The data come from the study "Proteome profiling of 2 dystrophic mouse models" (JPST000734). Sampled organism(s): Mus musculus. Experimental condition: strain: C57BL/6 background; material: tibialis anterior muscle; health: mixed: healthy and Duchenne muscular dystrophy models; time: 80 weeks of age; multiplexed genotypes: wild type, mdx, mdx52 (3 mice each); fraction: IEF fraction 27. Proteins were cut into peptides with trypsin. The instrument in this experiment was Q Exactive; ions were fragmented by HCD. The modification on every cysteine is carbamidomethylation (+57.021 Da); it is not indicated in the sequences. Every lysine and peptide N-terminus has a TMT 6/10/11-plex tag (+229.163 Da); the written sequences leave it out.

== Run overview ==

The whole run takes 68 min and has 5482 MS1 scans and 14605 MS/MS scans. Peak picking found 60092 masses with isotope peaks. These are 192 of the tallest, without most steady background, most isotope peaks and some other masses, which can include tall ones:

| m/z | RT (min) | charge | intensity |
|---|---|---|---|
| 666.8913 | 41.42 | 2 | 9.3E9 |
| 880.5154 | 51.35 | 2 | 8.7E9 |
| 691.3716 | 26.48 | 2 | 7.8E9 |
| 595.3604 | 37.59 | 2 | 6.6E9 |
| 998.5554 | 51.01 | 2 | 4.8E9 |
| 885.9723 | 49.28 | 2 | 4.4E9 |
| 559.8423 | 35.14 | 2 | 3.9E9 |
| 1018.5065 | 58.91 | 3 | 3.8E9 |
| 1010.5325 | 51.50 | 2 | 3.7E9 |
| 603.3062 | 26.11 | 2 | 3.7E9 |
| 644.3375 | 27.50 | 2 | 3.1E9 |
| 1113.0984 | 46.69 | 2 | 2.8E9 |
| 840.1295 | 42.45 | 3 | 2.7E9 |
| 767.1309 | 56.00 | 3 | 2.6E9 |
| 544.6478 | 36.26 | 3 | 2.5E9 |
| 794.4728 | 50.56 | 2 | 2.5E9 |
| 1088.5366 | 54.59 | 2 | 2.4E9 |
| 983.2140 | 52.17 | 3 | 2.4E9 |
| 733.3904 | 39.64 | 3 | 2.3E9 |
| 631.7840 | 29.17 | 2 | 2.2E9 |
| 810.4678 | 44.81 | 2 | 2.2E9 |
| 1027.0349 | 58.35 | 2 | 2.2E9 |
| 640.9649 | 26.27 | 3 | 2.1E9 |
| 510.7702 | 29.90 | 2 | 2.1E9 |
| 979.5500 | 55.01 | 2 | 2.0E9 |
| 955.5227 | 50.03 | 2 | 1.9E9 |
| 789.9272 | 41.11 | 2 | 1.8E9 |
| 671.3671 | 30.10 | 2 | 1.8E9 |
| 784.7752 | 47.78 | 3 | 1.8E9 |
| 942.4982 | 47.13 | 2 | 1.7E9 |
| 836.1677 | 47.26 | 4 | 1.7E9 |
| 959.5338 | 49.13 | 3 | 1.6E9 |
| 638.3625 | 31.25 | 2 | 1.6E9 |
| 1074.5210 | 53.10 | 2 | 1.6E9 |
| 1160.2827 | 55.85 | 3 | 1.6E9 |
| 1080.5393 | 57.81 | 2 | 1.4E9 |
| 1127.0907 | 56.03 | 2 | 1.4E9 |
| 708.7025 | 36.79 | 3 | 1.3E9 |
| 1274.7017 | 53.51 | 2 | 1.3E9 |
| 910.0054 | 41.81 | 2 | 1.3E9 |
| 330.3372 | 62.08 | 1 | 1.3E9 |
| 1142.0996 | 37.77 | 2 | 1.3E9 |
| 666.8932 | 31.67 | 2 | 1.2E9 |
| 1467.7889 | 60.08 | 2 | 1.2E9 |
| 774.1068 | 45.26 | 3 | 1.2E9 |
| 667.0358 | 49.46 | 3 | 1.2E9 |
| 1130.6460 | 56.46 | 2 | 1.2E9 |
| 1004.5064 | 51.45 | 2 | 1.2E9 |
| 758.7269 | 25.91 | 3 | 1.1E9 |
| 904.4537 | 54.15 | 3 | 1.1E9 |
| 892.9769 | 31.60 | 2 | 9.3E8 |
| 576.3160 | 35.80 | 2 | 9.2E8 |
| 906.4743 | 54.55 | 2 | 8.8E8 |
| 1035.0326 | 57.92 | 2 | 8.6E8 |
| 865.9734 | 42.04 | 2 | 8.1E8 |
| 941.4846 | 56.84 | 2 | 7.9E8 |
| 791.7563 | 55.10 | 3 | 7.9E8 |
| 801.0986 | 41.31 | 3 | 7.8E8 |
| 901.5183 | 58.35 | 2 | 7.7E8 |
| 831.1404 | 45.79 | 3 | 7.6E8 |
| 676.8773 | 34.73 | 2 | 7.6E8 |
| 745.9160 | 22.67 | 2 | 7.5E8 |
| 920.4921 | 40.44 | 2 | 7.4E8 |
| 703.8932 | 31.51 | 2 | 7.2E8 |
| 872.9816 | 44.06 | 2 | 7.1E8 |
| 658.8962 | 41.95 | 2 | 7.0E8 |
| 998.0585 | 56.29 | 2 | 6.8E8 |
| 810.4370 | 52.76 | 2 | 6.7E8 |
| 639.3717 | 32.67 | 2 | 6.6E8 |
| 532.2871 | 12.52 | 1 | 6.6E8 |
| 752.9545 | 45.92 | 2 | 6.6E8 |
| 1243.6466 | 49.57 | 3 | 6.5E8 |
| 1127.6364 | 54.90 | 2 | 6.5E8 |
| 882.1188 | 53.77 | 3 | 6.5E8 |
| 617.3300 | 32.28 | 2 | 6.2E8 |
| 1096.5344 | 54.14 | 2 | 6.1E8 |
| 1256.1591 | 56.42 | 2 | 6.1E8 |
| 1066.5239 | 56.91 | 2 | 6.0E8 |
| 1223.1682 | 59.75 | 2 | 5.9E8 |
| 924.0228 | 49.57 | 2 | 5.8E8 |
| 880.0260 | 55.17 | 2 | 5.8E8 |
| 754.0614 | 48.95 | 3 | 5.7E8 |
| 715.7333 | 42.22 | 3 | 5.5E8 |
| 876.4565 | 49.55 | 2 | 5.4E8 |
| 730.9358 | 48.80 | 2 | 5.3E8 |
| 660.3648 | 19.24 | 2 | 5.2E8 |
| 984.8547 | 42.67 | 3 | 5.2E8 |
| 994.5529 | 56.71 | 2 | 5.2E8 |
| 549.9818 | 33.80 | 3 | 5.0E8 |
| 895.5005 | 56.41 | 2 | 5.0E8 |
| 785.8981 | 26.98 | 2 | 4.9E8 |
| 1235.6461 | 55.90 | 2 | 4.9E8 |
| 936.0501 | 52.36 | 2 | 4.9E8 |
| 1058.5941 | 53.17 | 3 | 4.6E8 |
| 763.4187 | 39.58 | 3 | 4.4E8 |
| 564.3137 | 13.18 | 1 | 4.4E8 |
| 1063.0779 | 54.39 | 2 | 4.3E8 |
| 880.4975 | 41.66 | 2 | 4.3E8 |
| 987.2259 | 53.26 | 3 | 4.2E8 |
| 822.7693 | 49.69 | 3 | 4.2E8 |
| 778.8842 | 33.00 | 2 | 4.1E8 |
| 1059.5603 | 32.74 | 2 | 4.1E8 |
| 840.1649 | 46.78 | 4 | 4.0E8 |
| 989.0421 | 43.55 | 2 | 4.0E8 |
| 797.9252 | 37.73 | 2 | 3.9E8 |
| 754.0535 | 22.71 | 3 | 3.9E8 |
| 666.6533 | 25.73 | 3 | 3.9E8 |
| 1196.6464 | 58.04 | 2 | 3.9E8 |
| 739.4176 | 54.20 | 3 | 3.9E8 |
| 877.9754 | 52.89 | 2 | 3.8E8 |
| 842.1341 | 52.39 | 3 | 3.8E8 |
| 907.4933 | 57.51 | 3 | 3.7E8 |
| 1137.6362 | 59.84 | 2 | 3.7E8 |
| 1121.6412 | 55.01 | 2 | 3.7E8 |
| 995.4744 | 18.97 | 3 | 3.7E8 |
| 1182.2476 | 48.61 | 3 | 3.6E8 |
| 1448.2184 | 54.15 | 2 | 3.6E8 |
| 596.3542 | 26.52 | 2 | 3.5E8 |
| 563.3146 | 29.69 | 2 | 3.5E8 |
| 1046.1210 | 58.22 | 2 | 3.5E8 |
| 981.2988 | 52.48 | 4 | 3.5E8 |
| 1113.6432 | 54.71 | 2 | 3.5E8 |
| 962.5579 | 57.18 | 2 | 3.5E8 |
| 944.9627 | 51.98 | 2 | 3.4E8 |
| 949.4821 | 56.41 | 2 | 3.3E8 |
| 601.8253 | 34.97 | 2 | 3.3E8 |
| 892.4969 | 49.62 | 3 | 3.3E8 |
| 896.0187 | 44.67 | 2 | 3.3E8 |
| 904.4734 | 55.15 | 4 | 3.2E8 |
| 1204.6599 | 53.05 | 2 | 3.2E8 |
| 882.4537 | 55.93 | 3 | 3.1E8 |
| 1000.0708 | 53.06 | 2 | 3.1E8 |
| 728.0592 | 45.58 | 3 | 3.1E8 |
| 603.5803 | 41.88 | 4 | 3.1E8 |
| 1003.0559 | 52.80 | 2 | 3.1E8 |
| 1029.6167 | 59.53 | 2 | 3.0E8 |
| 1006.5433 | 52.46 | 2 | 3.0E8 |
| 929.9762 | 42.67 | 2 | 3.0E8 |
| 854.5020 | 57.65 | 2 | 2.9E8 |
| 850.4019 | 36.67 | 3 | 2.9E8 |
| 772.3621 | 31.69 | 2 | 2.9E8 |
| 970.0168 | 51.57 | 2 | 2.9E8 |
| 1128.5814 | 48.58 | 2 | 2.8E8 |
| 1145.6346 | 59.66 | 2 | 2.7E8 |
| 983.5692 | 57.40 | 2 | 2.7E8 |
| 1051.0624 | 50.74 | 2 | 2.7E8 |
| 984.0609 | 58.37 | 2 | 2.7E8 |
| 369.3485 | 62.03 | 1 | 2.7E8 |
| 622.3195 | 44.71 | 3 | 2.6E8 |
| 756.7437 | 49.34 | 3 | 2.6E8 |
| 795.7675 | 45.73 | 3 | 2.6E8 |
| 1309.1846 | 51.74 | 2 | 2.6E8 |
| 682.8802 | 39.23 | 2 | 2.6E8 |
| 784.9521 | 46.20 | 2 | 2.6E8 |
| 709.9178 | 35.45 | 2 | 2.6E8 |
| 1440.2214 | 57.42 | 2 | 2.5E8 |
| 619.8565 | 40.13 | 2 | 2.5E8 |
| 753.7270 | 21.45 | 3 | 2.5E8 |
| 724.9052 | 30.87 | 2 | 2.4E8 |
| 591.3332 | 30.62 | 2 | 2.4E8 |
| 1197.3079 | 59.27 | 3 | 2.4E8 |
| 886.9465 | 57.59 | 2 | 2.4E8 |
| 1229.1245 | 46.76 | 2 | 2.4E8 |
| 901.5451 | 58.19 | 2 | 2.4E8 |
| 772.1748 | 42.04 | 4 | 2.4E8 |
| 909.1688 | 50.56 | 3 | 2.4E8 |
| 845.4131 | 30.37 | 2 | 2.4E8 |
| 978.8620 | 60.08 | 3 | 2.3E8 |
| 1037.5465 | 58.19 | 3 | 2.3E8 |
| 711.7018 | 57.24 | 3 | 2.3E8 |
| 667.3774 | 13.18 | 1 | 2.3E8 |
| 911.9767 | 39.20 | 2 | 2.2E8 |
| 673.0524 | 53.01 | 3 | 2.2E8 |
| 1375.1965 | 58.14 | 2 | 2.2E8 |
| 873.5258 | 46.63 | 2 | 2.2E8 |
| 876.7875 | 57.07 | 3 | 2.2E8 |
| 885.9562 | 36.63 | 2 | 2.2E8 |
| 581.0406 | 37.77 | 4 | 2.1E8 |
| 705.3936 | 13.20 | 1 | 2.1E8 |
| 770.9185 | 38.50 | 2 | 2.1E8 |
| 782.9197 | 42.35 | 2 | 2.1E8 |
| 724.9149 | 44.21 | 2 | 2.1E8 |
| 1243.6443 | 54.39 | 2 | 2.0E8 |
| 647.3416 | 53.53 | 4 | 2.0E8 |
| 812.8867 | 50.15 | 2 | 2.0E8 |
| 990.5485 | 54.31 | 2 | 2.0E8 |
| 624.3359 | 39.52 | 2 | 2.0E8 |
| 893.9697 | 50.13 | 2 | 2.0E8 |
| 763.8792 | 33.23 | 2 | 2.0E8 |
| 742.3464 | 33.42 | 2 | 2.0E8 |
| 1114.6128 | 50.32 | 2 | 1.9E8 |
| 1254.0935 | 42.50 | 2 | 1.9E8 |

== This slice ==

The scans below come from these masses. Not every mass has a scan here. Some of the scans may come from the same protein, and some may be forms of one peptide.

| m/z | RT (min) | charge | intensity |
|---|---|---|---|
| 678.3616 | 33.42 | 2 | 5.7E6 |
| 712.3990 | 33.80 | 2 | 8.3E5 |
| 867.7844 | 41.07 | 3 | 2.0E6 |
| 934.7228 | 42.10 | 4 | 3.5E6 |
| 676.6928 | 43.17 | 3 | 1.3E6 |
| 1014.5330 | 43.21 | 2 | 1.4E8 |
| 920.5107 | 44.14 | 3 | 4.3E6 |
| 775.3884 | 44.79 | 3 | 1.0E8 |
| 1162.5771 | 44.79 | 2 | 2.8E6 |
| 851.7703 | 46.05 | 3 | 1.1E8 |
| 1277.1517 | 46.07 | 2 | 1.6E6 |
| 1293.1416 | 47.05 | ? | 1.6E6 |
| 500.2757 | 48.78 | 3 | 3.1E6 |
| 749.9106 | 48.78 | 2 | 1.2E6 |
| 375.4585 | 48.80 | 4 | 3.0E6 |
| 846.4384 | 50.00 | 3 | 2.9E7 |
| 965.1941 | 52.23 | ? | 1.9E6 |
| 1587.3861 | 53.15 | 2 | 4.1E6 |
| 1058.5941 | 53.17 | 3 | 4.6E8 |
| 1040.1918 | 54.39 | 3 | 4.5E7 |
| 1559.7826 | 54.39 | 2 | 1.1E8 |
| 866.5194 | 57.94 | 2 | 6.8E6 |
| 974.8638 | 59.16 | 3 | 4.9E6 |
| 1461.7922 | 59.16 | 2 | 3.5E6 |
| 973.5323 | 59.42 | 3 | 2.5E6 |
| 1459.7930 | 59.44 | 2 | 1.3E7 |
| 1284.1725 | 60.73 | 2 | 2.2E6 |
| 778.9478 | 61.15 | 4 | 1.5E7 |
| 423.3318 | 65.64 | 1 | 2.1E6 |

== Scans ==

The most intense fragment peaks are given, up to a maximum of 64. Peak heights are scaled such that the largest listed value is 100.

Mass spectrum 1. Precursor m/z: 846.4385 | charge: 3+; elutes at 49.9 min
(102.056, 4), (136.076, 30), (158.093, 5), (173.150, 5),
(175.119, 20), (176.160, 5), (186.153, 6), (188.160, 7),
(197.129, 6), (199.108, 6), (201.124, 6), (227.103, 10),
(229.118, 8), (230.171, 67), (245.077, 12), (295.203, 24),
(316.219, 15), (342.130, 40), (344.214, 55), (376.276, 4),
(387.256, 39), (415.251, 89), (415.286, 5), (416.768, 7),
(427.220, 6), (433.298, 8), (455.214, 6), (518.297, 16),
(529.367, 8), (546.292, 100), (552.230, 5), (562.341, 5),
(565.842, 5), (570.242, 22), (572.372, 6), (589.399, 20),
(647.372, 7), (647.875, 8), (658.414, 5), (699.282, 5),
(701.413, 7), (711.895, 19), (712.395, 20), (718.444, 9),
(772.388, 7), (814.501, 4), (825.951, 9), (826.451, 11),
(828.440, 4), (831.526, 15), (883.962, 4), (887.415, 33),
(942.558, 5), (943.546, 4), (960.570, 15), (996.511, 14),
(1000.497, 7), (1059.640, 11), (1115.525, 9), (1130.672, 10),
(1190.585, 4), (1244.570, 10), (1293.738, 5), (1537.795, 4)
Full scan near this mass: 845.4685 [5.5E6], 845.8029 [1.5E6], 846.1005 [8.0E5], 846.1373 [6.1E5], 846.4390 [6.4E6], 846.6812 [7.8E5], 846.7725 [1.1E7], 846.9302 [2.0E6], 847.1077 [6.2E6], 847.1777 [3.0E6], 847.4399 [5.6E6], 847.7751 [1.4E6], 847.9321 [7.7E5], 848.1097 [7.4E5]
Fragment ions: {"Imm-E": 102.056, "Imm-Y": 136.076, "y1-NH3": 158.093, "y1": 175.119, "internal PE-CO": 199.108, "internal DI-CO": 201.124, "internal PE": 227.103, "internal DI": 229.118, "whole tag": 230.171, "internal ED": 245.077, "y3++": 295.203, "a1": 316.219, "internal PED": 342.130, "b1": 344.214, "a2": 387.256, "b2": 415.251, "internal GK": 415.286, "internal PEDI": 455.214, "a3": 518.297, "b3": 546.292, "y8++": 565.842, "internal PEDID": 570.242, "y3-NH3": 572.372, "y3": 589.399, "y9++": 647.372, "y9++ isotope": 647.875, "internal PEDIDE": 699.282, "y4-NH3": 701.413, "y10++": 711.895, "y10++ isotope": 712.395, "y4": 718.444, "b5": 772.388, "y5-NH3": 814.501, "y12++": 825.951, "y12++ isotope": 826.451, "y5": 831.526, "b6": 887.415, "y6-H2O": 942.558, "y6-NH3": 943.546, "y6": 960.570, "y15++": 996.511, "b7": 1000.497, "y7": 1059.640, "b8": 1115.525, "y8": 1130.672, "b9": 1244.570, "y9": 1293.738, "y11": 1537.795}
Sequence: NAMPEDIDEYAVEIEGKR (near certain, 99%)
From: Titin (Ttn, A2ASS6)

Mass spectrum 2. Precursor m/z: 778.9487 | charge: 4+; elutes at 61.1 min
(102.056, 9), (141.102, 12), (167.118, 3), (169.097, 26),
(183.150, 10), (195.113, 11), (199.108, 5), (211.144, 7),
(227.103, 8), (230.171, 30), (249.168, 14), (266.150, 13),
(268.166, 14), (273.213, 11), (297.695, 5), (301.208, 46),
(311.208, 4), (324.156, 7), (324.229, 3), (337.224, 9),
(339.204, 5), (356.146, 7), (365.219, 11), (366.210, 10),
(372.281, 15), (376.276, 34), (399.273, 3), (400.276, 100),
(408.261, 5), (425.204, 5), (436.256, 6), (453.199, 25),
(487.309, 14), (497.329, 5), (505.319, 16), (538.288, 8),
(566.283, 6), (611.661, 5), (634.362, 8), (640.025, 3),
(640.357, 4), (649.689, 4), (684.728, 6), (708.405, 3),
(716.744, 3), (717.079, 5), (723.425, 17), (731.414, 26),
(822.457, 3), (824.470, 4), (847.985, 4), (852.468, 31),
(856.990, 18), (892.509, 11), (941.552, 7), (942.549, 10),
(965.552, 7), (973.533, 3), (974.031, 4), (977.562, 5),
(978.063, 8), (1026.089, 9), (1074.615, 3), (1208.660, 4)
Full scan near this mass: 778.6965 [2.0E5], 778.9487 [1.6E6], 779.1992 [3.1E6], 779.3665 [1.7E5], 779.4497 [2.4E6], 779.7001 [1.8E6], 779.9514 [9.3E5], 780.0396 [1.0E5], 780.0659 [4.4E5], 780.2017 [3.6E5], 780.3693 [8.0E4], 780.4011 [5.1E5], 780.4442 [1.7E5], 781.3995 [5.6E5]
Fragment ions: no assignments
Sequence: no reliable match

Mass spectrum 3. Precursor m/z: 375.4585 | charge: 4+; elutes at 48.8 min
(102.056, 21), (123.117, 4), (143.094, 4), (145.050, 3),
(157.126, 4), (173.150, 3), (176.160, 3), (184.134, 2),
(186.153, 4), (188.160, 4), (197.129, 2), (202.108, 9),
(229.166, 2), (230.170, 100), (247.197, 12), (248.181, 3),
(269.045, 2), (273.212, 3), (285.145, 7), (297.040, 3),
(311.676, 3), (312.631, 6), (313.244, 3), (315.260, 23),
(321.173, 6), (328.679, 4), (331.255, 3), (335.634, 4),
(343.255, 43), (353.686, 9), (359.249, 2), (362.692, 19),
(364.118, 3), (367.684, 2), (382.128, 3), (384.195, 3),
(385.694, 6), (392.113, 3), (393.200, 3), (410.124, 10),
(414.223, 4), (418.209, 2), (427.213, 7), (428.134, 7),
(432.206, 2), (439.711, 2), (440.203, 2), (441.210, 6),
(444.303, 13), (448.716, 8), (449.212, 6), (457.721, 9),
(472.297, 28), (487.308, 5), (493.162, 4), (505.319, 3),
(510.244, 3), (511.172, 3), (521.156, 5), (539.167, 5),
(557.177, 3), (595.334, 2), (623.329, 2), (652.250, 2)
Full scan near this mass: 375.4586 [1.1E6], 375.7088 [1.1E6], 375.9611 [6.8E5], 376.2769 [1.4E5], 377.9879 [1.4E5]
Fragment ions: {"Imm-E": 102.056, "whole tag": 230.170, "a1": 315.260, "y3++": 328.679, "b1": 343.255, "y1-NH3": 359.249, "y4-H2O++": 384.195, "internal ELE[Cation:Ca]-H2O": 392.113, "y4++": 393.200, "internal ELE[Cation:Ca]": 410.124, "a2": 444.303, "y5-H2O++": 448.716, "y5-NH3++": 449.212, "y5++": 457.721, "b2": 472.297, "internal EELE[Cation:Ca]": 539.167}
Sequence: LEIEELEK and a calcium ion in place of two protons (+37.947 Da), position not fixed by the fragments (very likely, 90%)
From: Titin (Ttn, A2ASS6)

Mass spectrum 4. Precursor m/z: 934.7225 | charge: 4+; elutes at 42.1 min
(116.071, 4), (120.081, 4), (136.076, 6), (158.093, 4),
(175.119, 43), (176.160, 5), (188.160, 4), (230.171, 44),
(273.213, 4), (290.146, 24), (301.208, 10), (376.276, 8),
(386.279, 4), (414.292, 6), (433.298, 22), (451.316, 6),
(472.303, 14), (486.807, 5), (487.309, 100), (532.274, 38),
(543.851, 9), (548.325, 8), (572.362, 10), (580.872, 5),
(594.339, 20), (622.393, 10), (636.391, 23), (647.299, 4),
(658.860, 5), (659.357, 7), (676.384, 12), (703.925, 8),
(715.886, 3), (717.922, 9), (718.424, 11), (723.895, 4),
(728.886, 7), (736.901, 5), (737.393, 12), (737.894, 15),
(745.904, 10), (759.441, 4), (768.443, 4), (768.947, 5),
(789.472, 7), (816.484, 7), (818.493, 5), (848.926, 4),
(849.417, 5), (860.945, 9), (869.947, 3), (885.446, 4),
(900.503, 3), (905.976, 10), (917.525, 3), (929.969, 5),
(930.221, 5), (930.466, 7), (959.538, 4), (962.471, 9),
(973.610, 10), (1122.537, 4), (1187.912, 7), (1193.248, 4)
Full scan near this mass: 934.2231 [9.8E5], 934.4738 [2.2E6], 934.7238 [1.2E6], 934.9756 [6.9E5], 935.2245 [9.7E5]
Fragment ions: {"Imm-Y": 136.076, "y1-NH3": 158.093, "y1": 175.119, "whole tag": 230.171, "a1": 273.213, "y2": 290.146, "b1": 301.208, "b3++": 386.279, "b2": 414.292, "b5++": 487.309, "y4": 532.274, "b6++": 543.851, "b7++": 572.362, "b8++": 636.391, "y5": 647.299, "b9++": 717.922, "b9++ isotope": 718.424, "y11-H2O++": 736.901, "y11-NH3++": 737.393, "y11-NH3++ isotope": 737.894, "y11++": 745.904, "b10-H2O++": 759.441, "b10++": 768.443, "b10++ isotope": 768.947, "b12++": 905.976, "p-NH3++++": 929.969, "p-NH3++++ isotope": 930.221, "p-NH3++++ 2nd isotope": 930.466, "y15++": 962.471, "b5": 973.610, "b16++": 1122.537}
Sequence: ALKSDIGQYTCDCGTDQTSGKLDIEDR picked at isotope +2 (near certain, 99%)
From: Titin (Ttn, A2ASS6)

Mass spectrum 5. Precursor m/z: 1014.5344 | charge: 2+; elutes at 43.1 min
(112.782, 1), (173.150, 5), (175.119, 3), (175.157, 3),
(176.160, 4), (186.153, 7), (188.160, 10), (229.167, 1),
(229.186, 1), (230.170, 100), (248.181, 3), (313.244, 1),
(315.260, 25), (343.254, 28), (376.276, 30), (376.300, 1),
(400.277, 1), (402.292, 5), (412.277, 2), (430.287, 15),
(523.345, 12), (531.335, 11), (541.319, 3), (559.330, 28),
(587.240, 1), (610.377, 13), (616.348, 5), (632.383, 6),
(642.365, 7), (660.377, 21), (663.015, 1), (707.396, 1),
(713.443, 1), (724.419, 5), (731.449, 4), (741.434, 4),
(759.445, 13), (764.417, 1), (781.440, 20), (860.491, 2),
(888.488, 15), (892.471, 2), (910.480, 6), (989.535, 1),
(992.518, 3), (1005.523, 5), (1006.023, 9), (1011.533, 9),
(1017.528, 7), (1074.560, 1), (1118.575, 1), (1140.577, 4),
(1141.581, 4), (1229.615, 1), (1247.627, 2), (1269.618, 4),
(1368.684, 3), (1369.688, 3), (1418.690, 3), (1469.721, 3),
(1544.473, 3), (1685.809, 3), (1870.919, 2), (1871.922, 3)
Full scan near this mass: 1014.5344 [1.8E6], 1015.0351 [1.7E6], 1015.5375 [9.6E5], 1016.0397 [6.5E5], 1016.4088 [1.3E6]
Fragment ions: {"whole tag": 230.170, "a1": 315.260, "b1": 343.254, "y1": 376.276, "a2": 402.292, "b2-H2O": 412.277, "b2": 430.287, "y2": 523.345, "a3": 531.335, "b3-H2O": 541.319, "b3": 559.330, "y3": 610.377, "a4": 632.383, "b4-H2O": 642.365, "b4": 660.377, "y4-NH3": 707.396, "y4": 724.419, "a5": 731.449, "b5-H2O": 741.434, "b5": 759.445, "y5-NH3": 764.417, "y5": 781.440, "a6": 860.491, "b6": 888.488, "y6-H2O": 892.471, "y6": 910.480, "a7": 989.535, "p-H2O++": 1005.523, "p-NH3++": 1006.023, "y7": 1011.533, "b7": 1017.528, "b8": 1118.575, "y8": 1140.577, "y8 isotope": 1141.581, "b9-H2O": 1229.615, "b9": 1247.627, "y9": 1269.618, "y10": 1368.684, "y10 isotope": 1369.688, "b11": 1418.690, "y11": 1469.721, "y13": 1685.809}
Sequence: LSETVEETEGNSFK (near certain, 99%)
From: Titin (Ttn, A2ASS6)

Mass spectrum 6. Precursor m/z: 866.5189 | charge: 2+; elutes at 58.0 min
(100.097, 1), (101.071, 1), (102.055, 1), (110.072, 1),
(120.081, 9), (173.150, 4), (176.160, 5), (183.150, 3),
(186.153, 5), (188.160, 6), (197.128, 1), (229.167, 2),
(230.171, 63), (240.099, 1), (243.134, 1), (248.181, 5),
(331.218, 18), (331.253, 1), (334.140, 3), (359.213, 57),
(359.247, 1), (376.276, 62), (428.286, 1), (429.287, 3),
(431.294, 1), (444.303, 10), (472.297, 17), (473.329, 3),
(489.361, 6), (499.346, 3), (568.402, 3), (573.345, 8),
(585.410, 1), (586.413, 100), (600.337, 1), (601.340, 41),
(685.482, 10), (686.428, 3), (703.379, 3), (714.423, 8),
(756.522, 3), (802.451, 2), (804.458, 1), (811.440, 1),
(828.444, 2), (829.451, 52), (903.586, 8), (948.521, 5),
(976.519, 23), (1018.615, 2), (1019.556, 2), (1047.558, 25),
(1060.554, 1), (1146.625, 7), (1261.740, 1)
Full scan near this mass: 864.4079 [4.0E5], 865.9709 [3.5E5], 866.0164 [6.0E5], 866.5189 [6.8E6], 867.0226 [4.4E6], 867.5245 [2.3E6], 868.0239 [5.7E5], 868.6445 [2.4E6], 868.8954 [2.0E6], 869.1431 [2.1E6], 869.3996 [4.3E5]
Fragment ions: {"Imm-E": 102.055, "Imm-F": 120.081, "internal VP": 197.128, "whole tag": 230.171, "internal IE": 243.134, "a1": 331.218, "internal DFA": 334.140, "b1": 359.213, "y1-NH3": 359.247, "y1": 376.276, "a2": 444.303, "b2": 472.297, "y2": 489.361, "y3-H2O": 568.402, "a3": 573.345, "y3": 586.413, "b3": 601.340, "y4": 685.482, "a4": 686.428, "b4": 714.423, "y5": 756.522, "b5-H2O": 811.440, "b5": 829.451, "y6": 903.586, "a6": 948.521, "b6": 976.519, "y7": 1018.615, "a7": 1019.556, "b7": 1047.558, "b8": 1146.625}
Sequence: EIELDFAVPLK (near certain, 99%)
From: Titin (Ttn, A2ASS6)

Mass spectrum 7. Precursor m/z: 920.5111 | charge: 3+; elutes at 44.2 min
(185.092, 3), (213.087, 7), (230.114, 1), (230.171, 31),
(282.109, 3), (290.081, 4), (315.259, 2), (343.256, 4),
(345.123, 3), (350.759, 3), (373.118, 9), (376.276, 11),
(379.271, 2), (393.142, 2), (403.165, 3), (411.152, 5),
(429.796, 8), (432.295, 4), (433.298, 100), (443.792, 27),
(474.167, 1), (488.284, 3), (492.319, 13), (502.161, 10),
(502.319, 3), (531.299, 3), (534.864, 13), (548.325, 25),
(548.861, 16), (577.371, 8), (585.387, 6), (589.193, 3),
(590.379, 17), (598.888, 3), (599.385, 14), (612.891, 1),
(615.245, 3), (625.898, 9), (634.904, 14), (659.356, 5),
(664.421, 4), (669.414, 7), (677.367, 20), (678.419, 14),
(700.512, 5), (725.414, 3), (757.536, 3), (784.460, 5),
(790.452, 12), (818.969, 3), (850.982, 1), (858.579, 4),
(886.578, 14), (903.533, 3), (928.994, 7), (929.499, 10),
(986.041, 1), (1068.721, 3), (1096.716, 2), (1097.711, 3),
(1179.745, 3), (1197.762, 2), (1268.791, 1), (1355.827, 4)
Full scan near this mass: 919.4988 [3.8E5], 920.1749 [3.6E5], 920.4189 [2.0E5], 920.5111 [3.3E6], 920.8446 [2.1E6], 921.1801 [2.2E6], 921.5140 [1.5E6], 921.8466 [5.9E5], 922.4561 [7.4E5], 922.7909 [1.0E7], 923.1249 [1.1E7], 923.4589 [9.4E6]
Fragment ions: {"internal SP": 185.092, "internal PD": 213.087, "whole tag": 230.171, "internal CE": 290.081, "a1": 315.259, "b1": 343.256, "b2++": 350.759, "internal PDC": 373.118, "y1": 376.276, "b3++": 379.271, "internal CEI": 403.165, "y2": 433.298, "b4++": 443.792, "b5++": 492.319, "internal PDCE": 502.161, "y3-NH3": 531.299, "y3": 548.325, "b6++": 548.861, "b7-H2O++": 590.379, "b7++": 599.385, "internal PDCEI": 615.245, "b8-H2O++": 625.898, "b8++": 634.904, "y4-H2O": 659.356, "b9-H2O++": 669.414, "y4": 677.367, "b9++": 678.419, "b2": 700.512, "b3": 757.536, "b11++": 784.460, "y5": 790.452, "a4": 858.579, "b4": 886.578, "y6": 903.533, "b13++": 928.994, "b13++ isotope": 929.499, "a6": 1068.721, "b6": 1096.716, "b7-H2O": 1179.745, "b7": 1197.762, "b8": 1268.791, "b9": 1355.827}
Sequence: LKGEPLTASPDCEIIEDGK (near certain, 99%)
From: Titin (Ttn, A2ASS6)

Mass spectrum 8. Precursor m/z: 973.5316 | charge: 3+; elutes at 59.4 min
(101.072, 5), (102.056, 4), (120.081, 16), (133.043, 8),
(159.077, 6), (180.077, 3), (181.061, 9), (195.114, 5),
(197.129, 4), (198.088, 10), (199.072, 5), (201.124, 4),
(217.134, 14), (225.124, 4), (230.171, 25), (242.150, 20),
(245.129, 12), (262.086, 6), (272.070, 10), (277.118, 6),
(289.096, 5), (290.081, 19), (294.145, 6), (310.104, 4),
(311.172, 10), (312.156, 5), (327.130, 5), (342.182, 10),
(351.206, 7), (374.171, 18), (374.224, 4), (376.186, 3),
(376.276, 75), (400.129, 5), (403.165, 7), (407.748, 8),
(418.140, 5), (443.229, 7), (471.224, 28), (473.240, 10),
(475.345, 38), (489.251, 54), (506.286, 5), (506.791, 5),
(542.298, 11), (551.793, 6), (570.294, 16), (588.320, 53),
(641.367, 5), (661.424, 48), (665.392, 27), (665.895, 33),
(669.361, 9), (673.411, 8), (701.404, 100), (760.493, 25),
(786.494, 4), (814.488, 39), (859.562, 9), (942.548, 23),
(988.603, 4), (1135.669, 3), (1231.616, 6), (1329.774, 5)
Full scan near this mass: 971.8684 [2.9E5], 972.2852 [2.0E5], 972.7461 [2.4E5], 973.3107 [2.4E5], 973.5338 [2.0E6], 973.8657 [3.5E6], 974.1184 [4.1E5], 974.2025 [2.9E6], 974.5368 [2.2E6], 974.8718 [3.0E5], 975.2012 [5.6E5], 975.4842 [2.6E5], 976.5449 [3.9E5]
Fragment ions: {"Imm-Q": 101.072, "Imm-E": 102.056, "Imm-F": 120.081, "Imm-C(cam)": 133.043, "internal GT": 159.077, "internal PP": 195.114, "internal IS": 201.124, "internal PF-CO": 217.134, "whole tag": 230.171, "internal LQ": 242.150, "internal PF": 245.129, "internal CE-CO": 262.086, "internal CE-H2O": 272.070, "internal FE": 277.118, "internal QC": 289.096, "internal CE": 290.081, "internal PPF": 342.182, "internal PFE": 374.171, "b2": 374.224, "internal FEV": 376.186, "y1": 376.276, "internal QCE-H2O": 400.129, "internal CEI": 403.165, "internal QCE": 418.140, "internal TPPF": 443.229, "internal PPFE": 471.224, "internal PFEV": 473.240, "y2": 475.345, "b3": 489.251, "internal PPFEV": 570.294, "b4": 588.320, "y3": 661.424, "y9++": 665.392, "y9++ isotope": 665.895, "internal PPFEVV": 669.361, "a5": 673.411, "b5": 701.404, "y4": 760.493, "a6": 786.494, "b6": 814.488, "y5": 859.562, "b7": 942.548, "y6": 988.603, "y7": 1135.669, "b9": 1231.616, "y9": 1329.774}
Sequence: GSDVILQCEISGTPPFEVVWVK (near certain, 99%)
From: Titin (Ttn, A2ASS6)

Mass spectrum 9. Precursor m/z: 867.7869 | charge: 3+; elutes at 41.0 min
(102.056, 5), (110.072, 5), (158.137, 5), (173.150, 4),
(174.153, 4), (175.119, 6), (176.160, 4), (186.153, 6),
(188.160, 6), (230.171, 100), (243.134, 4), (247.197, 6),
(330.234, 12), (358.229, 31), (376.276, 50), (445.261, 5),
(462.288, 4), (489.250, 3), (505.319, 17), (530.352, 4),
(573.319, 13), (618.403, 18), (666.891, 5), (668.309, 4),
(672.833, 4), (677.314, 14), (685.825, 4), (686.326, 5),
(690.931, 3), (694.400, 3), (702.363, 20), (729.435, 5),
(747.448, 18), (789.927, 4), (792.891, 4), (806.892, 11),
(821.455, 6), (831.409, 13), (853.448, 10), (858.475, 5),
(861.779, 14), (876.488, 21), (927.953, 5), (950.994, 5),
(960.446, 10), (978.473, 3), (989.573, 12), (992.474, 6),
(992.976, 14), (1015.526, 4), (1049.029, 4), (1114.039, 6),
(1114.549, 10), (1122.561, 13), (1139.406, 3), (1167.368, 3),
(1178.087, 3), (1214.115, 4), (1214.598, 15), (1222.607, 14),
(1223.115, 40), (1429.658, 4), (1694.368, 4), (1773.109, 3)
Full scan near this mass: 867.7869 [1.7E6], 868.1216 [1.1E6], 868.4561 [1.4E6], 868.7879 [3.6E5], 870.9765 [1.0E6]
Fragment ions: {"Imm-E": 102.056, "Imm-H": 110.072, "whole tag": 230.171, "internal LE": 243.134, "a1": 330.234, "b1": 358.229, "y1": 376.276, "b2": 445.261, "y2": 505.319, "b3": 573.319, "y3": 618.403, "b9-NH3++": 677.314, "b9++": 685.825, "b9++ isotope": 686.326, "y9++": 694.400, "b4": 702.363, "y4-H2O": 729.435, "y4": 747.448, "b11++": 806.892, "y11++": 821.455, "b5": 831.409, "y5-H2O": 858.475, "p-H2O+++": 861.779, "y5": 876.488, "b13++": 927.953, "b6": 960.446, "y6": 989.573, "b14++": 992.474, "b15++": 1049.029, "y16++": 1122.561}
Sequence: QSQEEETH[Oxidation]RLEIEELEK (likely, 70%) or something unlisted (long shot, 30%)
From: Titin (Ttn, A2ASS6), if the peptide is right

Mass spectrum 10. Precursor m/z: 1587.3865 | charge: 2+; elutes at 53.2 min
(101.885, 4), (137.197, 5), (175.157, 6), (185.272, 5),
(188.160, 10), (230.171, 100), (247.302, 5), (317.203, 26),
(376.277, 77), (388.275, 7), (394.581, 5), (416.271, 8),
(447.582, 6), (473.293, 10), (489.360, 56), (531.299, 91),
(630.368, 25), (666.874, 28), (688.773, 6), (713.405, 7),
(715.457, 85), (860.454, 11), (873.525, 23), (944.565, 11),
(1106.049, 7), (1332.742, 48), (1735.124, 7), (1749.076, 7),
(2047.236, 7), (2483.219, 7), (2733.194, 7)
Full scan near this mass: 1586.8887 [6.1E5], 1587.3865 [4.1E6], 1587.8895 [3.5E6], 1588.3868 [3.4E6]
Fragment ions: {"whole tag": 230.171, "b1": 317.203, "y1": 376.277, "a2": 388.275, "b2": 416.271, "internal KD": 473.293, "y2": 489.360, "b3": 531.299, "b4": 630.368, "b5-H2O": 713.405, "y4": 715.457, "b6": 860.454, "y6": 873.525, "y7": 944.565, "b8": 1332.742}
Sequence: SVDVTEKDPVTLECVVAGTPELK (near certain, 99%)
From: Titin (Ttn, A2ASS6)

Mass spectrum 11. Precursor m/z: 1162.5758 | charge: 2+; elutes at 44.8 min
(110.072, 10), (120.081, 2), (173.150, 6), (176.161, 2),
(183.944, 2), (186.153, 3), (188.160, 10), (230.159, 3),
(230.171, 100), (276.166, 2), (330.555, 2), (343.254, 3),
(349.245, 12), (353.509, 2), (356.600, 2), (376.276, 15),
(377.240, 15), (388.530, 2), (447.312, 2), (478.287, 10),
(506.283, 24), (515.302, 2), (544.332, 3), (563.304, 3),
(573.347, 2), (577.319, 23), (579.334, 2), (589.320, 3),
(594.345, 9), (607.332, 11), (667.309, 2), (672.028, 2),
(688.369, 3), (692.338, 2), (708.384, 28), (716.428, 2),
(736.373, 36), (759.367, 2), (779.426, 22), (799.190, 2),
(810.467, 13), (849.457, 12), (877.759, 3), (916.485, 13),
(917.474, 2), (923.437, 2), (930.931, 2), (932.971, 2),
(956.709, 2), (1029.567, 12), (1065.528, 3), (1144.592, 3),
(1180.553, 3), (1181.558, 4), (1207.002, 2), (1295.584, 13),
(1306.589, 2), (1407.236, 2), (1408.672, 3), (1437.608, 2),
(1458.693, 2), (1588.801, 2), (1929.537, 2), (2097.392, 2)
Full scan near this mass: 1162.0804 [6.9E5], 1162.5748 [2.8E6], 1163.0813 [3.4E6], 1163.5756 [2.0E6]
Fragment ions: {"Imm-H": 110.072, "Imm-F": 120.081, "whole tag": 230.171, "a1": 349.245, "y1": 376.276, "b1": 377.240, "a2": 478.287, "b2": 506.283, "y2-NH3": 577.319, "a3": 579.334, "b3-H2O": 589.320, "y2": 594.345, "b3": 607.332, "y3": 708.384, "b4": 736.373, "y4": 779.426, "b5": 849.457, "y5": 916.485, "y6": 1029.567, "b7": 1065.528, "y7": 1144.592, "b8": 1180.553, "b9": 1295.584, "b10": 1408.672, "y11": 1588.801}
Sequence: FETEISEDDIHANW[Dioxidation]K (very likely, 90%)
From: Titin (Ttn, A2ASS6)

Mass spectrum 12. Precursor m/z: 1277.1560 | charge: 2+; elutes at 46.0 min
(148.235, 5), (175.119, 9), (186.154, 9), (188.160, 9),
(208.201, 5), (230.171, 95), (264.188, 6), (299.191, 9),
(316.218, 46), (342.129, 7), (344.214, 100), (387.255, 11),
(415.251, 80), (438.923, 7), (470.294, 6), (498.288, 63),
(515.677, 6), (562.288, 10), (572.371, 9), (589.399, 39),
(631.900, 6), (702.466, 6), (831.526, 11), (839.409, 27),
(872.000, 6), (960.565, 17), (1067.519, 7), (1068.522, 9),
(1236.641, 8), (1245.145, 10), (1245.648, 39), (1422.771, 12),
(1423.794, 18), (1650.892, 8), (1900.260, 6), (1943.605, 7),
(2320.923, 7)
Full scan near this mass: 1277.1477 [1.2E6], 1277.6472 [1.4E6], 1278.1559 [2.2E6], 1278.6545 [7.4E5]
Against scan 1, this peptide measures about 16.00 Da heavier. The peaks in common include scan 1's b1, b2, y1, y3, y5 and y6. Shifted by that mass: that scan's b3 to 562.288.
Fragment ions: {"y1": 175.119, "whole tag": 230.171, "a1": 316.218, "internal PED": 342.129, "b1": 344.214, "a2": 387.255, "b2": 415.251, "b3-CH4SO": 498.288, "b3": 562.288, "y3-NH3": 572.371, "y3": 589.399, "y5": 831.526, "b6-CH4SO": 839.409, "y6": 960.565, "b8-CH4SO": 1067.519, "b8-CH4SO isotope": 1068.522, "p-CH4SO++": 1245.145, "y10": 1422.771, "y12": 1650.892}
Sequence: NAM[Oxidation]PEDIDEYAVEIEGKR (near certain, 99%)
From: Titin (Ttn, A2ASS6)

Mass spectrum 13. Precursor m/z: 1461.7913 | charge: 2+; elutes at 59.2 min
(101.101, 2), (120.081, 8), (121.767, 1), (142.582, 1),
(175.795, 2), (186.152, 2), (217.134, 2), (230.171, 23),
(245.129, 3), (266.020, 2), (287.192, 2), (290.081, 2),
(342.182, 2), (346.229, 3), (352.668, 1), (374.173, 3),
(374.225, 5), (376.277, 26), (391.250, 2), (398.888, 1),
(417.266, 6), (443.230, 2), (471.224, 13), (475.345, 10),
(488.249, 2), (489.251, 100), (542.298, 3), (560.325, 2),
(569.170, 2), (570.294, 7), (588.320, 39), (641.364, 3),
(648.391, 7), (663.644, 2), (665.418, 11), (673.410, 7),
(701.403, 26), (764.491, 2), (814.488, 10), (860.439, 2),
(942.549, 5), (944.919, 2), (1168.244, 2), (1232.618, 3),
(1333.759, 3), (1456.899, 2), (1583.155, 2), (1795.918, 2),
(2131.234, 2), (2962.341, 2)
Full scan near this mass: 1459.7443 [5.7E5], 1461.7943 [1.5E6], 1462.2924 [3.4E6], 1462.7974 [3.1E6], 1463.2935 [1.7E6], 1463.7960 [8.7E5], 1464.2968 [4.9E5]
Compared with scan 8, this peptide measures about 4.00 Da heavier. The peaks in common include that scan's b2, b3, b4, b5, b6, b7, y1 and y2. Moved by the same mass: that scan's y3 to 665.418, y4 to 764.491.
Fragment ions: {"Imm-F": 120.081, "internal PF-CO": 217.134, "whole tag": 230.171, "internal PF": 245.129, "b1": 287.192, "internal CE": 290.081, "internal PPF": 342.182, "a2": 346.229, "internal PFE": 374.173, "b2": 374.225, "y1": 376.277, "internal TPPF": 443.230, "internal PPFE": 471.224, "y2": 475.345, "b3": 489.251, "a4": 560.325, "internal PPFEV": 570.294, "b4": 588.320, "y3-NH3": 648.391, "y3": 665.418, "a5": 673.410, "b5": 701.403, "y4": 764.491, "b6": 814.488, "b7": 942.549}
Sequence: GSDVILQCEISGTPPFEVVW[Trp->Kynurenin]VK (very likely, 90%)
From: Titin (Ttn, A2ASS6)

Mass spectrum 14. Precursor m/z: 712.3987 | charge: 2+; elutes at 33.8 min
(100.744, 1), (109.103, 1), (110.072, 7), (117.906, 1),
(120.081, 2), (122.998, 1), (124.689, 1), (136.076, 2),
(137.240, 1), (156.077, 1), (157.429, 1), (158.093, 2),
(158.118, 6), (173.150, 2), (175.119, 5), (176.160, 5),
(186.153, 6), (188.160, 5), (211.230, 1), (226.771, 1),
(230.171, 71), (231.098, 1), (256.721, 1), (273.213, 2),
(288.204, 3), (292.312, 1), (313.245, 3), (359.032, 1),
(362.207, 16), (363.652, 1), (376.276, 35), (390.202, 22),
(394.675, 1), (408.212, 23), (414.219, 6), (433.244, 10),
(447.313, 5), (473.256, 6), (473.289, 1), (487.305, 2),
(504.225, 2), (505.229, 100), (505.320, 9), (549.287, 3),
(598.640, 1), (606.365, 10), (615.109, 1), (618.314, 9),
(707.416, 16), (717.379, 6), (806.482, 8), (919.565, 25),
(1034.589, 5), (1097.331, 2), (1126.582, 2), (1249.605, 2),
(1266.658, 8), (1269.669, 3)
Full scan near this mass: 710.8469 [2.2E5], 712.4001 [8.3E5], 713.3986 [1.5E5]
Fragment ions: {"whole tag": 230.171, "internal TE": 231.098, "a1": 362.207, "y1": 376.276, "b1": 390.202, "y2-H2O": 487.305, "b2": 505.229, "y2": 505.320, "y3": 606.365, "b3": 618.314, "y4": 707.416, "b4": 717.379, "y5": 806.482, "y6": 919.565, "y7": 1034.589}
Sequence: CN[Deamidated]IVTTEK (near certain, 99%)
From: Titin (Ttn, A2ASS6)

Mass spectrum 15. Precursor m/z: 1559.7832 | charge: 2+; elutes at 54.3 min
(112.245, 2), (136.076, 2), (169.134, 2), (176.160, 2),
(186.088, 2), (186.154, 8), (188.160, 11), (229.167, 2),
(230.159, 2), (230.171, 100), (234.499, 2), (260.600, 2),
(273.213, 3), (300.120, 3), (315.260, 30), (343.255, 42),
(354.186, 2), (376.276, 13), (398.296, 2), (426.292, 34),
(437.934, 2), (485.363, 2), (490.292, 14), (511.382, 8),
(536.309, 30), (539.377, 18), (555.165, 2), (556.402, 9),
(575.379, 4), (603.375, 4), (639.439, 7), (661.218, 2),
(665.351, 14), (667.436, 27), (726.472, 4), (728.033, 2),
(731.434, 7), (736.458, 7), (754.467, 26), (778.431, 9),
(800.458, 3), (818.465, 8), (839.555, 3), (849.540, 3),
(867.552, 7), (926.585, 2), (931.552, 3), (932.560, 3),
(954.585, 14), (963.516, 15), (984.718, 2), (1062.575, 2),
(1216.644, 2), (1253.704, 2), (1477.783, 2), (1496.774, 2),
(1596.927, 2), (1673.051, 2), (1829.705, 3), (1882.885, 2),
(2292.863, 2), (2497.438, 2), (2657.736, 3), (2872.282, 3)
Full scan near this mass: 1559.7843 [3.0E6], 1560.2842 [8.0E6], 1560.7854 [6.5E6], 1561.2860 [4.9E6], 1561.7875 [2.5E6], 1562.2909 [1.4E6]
Fragment ions: {"Imm-Y": 136.076, "whole tag": 230.171, "internal PSD": 300.120, "a1": 315.260, "b1": 343.255, "y1": 376.276, "b2-CH4SO": 426.292, "b2": 490.292, "y2": 536.309, "b3-CH4SO": 539.377, "a3": 575.379, "b3": 603.375, "y3": 665.351, "b4-CH4SO": 667.436, "b4": 731.434, "b5-CH4SO": 754.467, "y4": 778.431, "b5-H2O": 800.458, "b5": 818.465, "b6-CH4SO": 867.552, "b6": 931.552, "b6 isotope": 932.560, "b7-CH4SO": 954.585, "y6": 963.516, "y7": 1062.575, "b10-CH4SO": 1253.704}
Sequence: LM[Oxidation]LQSISPSDAGEYTAM[Oxidation]VGQLECK (near certain, 99%)
From: Titin (Ttn, A2ASS6)

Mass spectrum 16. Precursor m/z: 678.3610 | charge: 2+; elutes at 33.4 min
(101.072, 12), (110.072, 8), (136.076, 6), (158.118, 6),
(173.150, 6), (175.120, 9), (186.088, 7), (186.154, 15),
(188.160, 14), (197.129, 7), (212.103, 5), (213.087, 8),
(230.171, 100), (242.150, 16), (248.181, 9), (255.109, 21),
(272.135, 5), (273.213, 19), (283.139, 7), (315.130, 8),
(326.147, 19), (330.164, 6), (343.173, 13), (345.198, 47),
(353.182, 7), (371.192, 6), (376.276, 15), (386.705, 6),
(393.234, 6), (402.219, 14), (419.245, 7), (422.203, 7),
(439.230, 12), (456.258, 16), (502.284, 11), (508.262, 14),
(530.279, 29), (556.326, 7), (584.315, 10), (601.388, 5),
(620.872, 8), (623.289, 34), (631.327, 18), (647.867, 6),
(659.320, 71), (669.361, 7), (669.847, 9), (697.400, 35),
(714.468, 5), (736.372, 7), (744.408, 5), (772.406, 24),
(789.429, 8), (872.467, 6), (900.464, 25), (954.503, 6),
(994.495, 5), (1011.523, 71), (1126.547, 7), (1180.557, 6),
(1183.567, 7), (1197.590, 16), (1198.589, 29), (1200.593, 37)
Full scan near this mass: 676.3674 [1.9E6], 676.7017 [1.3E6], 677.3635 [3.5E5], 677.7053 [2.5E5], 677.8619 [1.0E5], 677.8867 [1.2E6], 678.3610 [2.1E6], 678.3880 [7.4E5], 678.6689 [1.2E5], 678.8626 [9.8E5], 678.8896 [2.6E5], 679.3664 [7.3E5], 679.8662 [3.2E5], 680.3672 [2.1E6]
Fragment ions: {"Imm-Q": 101.072, "y1": 175.120, "internal GQ": 186.088, "whole tag": 230.171, "internal LQ": 242.150, "y2-NH3": 255.109, "y2": 272.135, "internal GQE": 315.130, "y3-NH3": 326.147, "y3": 343.173, "b1": 345.198, "internal QEL-H2O": 353.182, "internal QEL": 371.192, "b2": 402.219, "y4-NH3": 439.230, "y4": 456.258, "a3": 502.284, "b3": 530.279, "y5": 584.315, "a4": 631.327, "b4": 659.320, "p-H2O++": 669.361, "p-NH3++": 669.847, "y6": 697.400, "a5": 744.408, "b5": 772.406, "a6": 872.467, "b6": 900.464, "y8": 954.503, "y9-NH3": 994.495, "y9": 1011.523}
Sequence: DGQELQIAD[Dehydrated]R (very likely, 90%)
From: Titin (Ttn, A2ASS6)

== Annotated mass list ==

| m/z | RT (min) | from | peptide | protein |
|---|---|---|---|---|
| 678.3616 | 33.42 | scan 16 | DGQELQIAD[Dehydrated]R | Ttn |
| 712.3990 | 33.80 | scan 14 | CN[Deamidated]IVTTEK | Ttn |
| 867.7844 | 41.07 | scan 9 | QSQEEETH[Oxidation]RLEIEELEK (uncertain) | Ttn, if the peptide is right |
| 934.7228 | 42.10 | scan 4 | ALKSDIGQYTCDCGTDQTSGKLDIEDR picked at isotope +2 | Ttn |
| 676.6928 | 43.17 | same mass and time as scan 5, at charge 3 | LSETVEETEGNSFK | Ttn |
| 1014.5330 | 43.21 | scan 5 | LSETVEETEGNSFK | Ttn |
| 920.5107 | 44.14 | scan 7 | LKGEPLTASPDCEIIEDGK | Ttn |
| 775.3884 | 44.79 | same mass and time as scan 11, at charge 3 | FETEISEDDIHANW[Dioxidation]K | Ttn |
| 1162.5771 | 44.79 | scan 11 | FETEISEDDIHANW[Dioxidation]K | Ttn |
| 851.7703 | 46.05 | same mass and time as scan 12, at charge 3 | NAM[Oxidation]PEDIDEYAVEIEGKR | Ttn |
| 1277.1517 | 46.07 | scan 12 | NAM[Oxidation]PEDIDEYAVEIEGKR | Ttn |
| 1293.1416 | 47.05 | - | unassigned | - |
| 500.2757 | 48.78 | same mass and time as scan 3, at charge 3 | LEIEELEK with a calcium ion in place of two protons (+37.947 Da); the site is not settled | Ttn |
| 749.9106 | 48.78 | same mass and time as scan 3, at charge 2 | LEIEELEK plus a calcium ion in place of two protons (+37.947 Da), site not determined | Ttn |
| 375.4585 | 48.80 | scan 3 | LEIEELEK + a calcium ion in place of two protons (+37.947 Da) (site open) | Ttn |
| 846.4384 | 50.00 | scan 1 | NAMPEDIDEYAVEIEGKR | Ttn |
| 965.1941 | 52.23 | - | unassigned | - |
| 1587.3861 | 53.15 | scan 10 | SVDVTEKDPVTLECVVAGTPELK | Ttn |
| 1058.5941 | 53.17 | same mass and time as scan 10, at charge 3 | SVDVTEKDPVTLECVVAGTPELK | Ttn |
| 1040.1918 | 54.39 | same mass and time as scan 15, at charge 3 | LM[Oxidation]LQSISPSDAGEYTAM[Oxidation]VGQLECK | Ttn |
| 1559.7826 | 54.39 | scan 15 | LM[Oxidation]LQSISPSDAGEYTAM[Oxidation]VGQLECK | Ttn |
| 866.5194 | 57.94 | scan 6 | EIELDFAVPLK | Ttn |
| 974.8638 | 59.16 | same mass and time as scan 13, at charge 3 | GSDVILQCEISGTPPFEVVW[Trp->Kynurenin]VK | Ttn |
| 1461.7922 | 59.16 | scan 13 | GSDVILQCEISGTPPFEVVW[Trp->Kynurenin]VK | Ttn |
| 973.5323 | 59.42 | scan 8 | GSDVILQCEISGTPPFEVVWVK | Ttn |
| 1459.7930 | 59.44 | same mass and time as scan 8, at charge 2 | GSDVILQCEISGTPPFEVVWVK | Ttn |
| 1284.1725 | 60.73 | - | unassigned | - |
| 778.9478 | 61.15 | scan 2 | unassigned | - |
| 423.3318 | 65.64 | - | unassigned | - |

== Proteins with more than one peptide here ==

- Scans 1, 3, 4, 5, 6, 7, 8, 10, 11, 12, 13, 14, 15 and 16: 12 peptides of Titin (Ttn, A2ASS6). These scans cover residues 2857-2880, 3099-3108, 6037-6059, 6920-6927, 7360-7381, 9143-9156, 9512-9519, 13157-13174, 13272-13282, 13574-13592, 13868-13894 and 13915-13929 of its 35213 residues. Scan 9 may belong here too.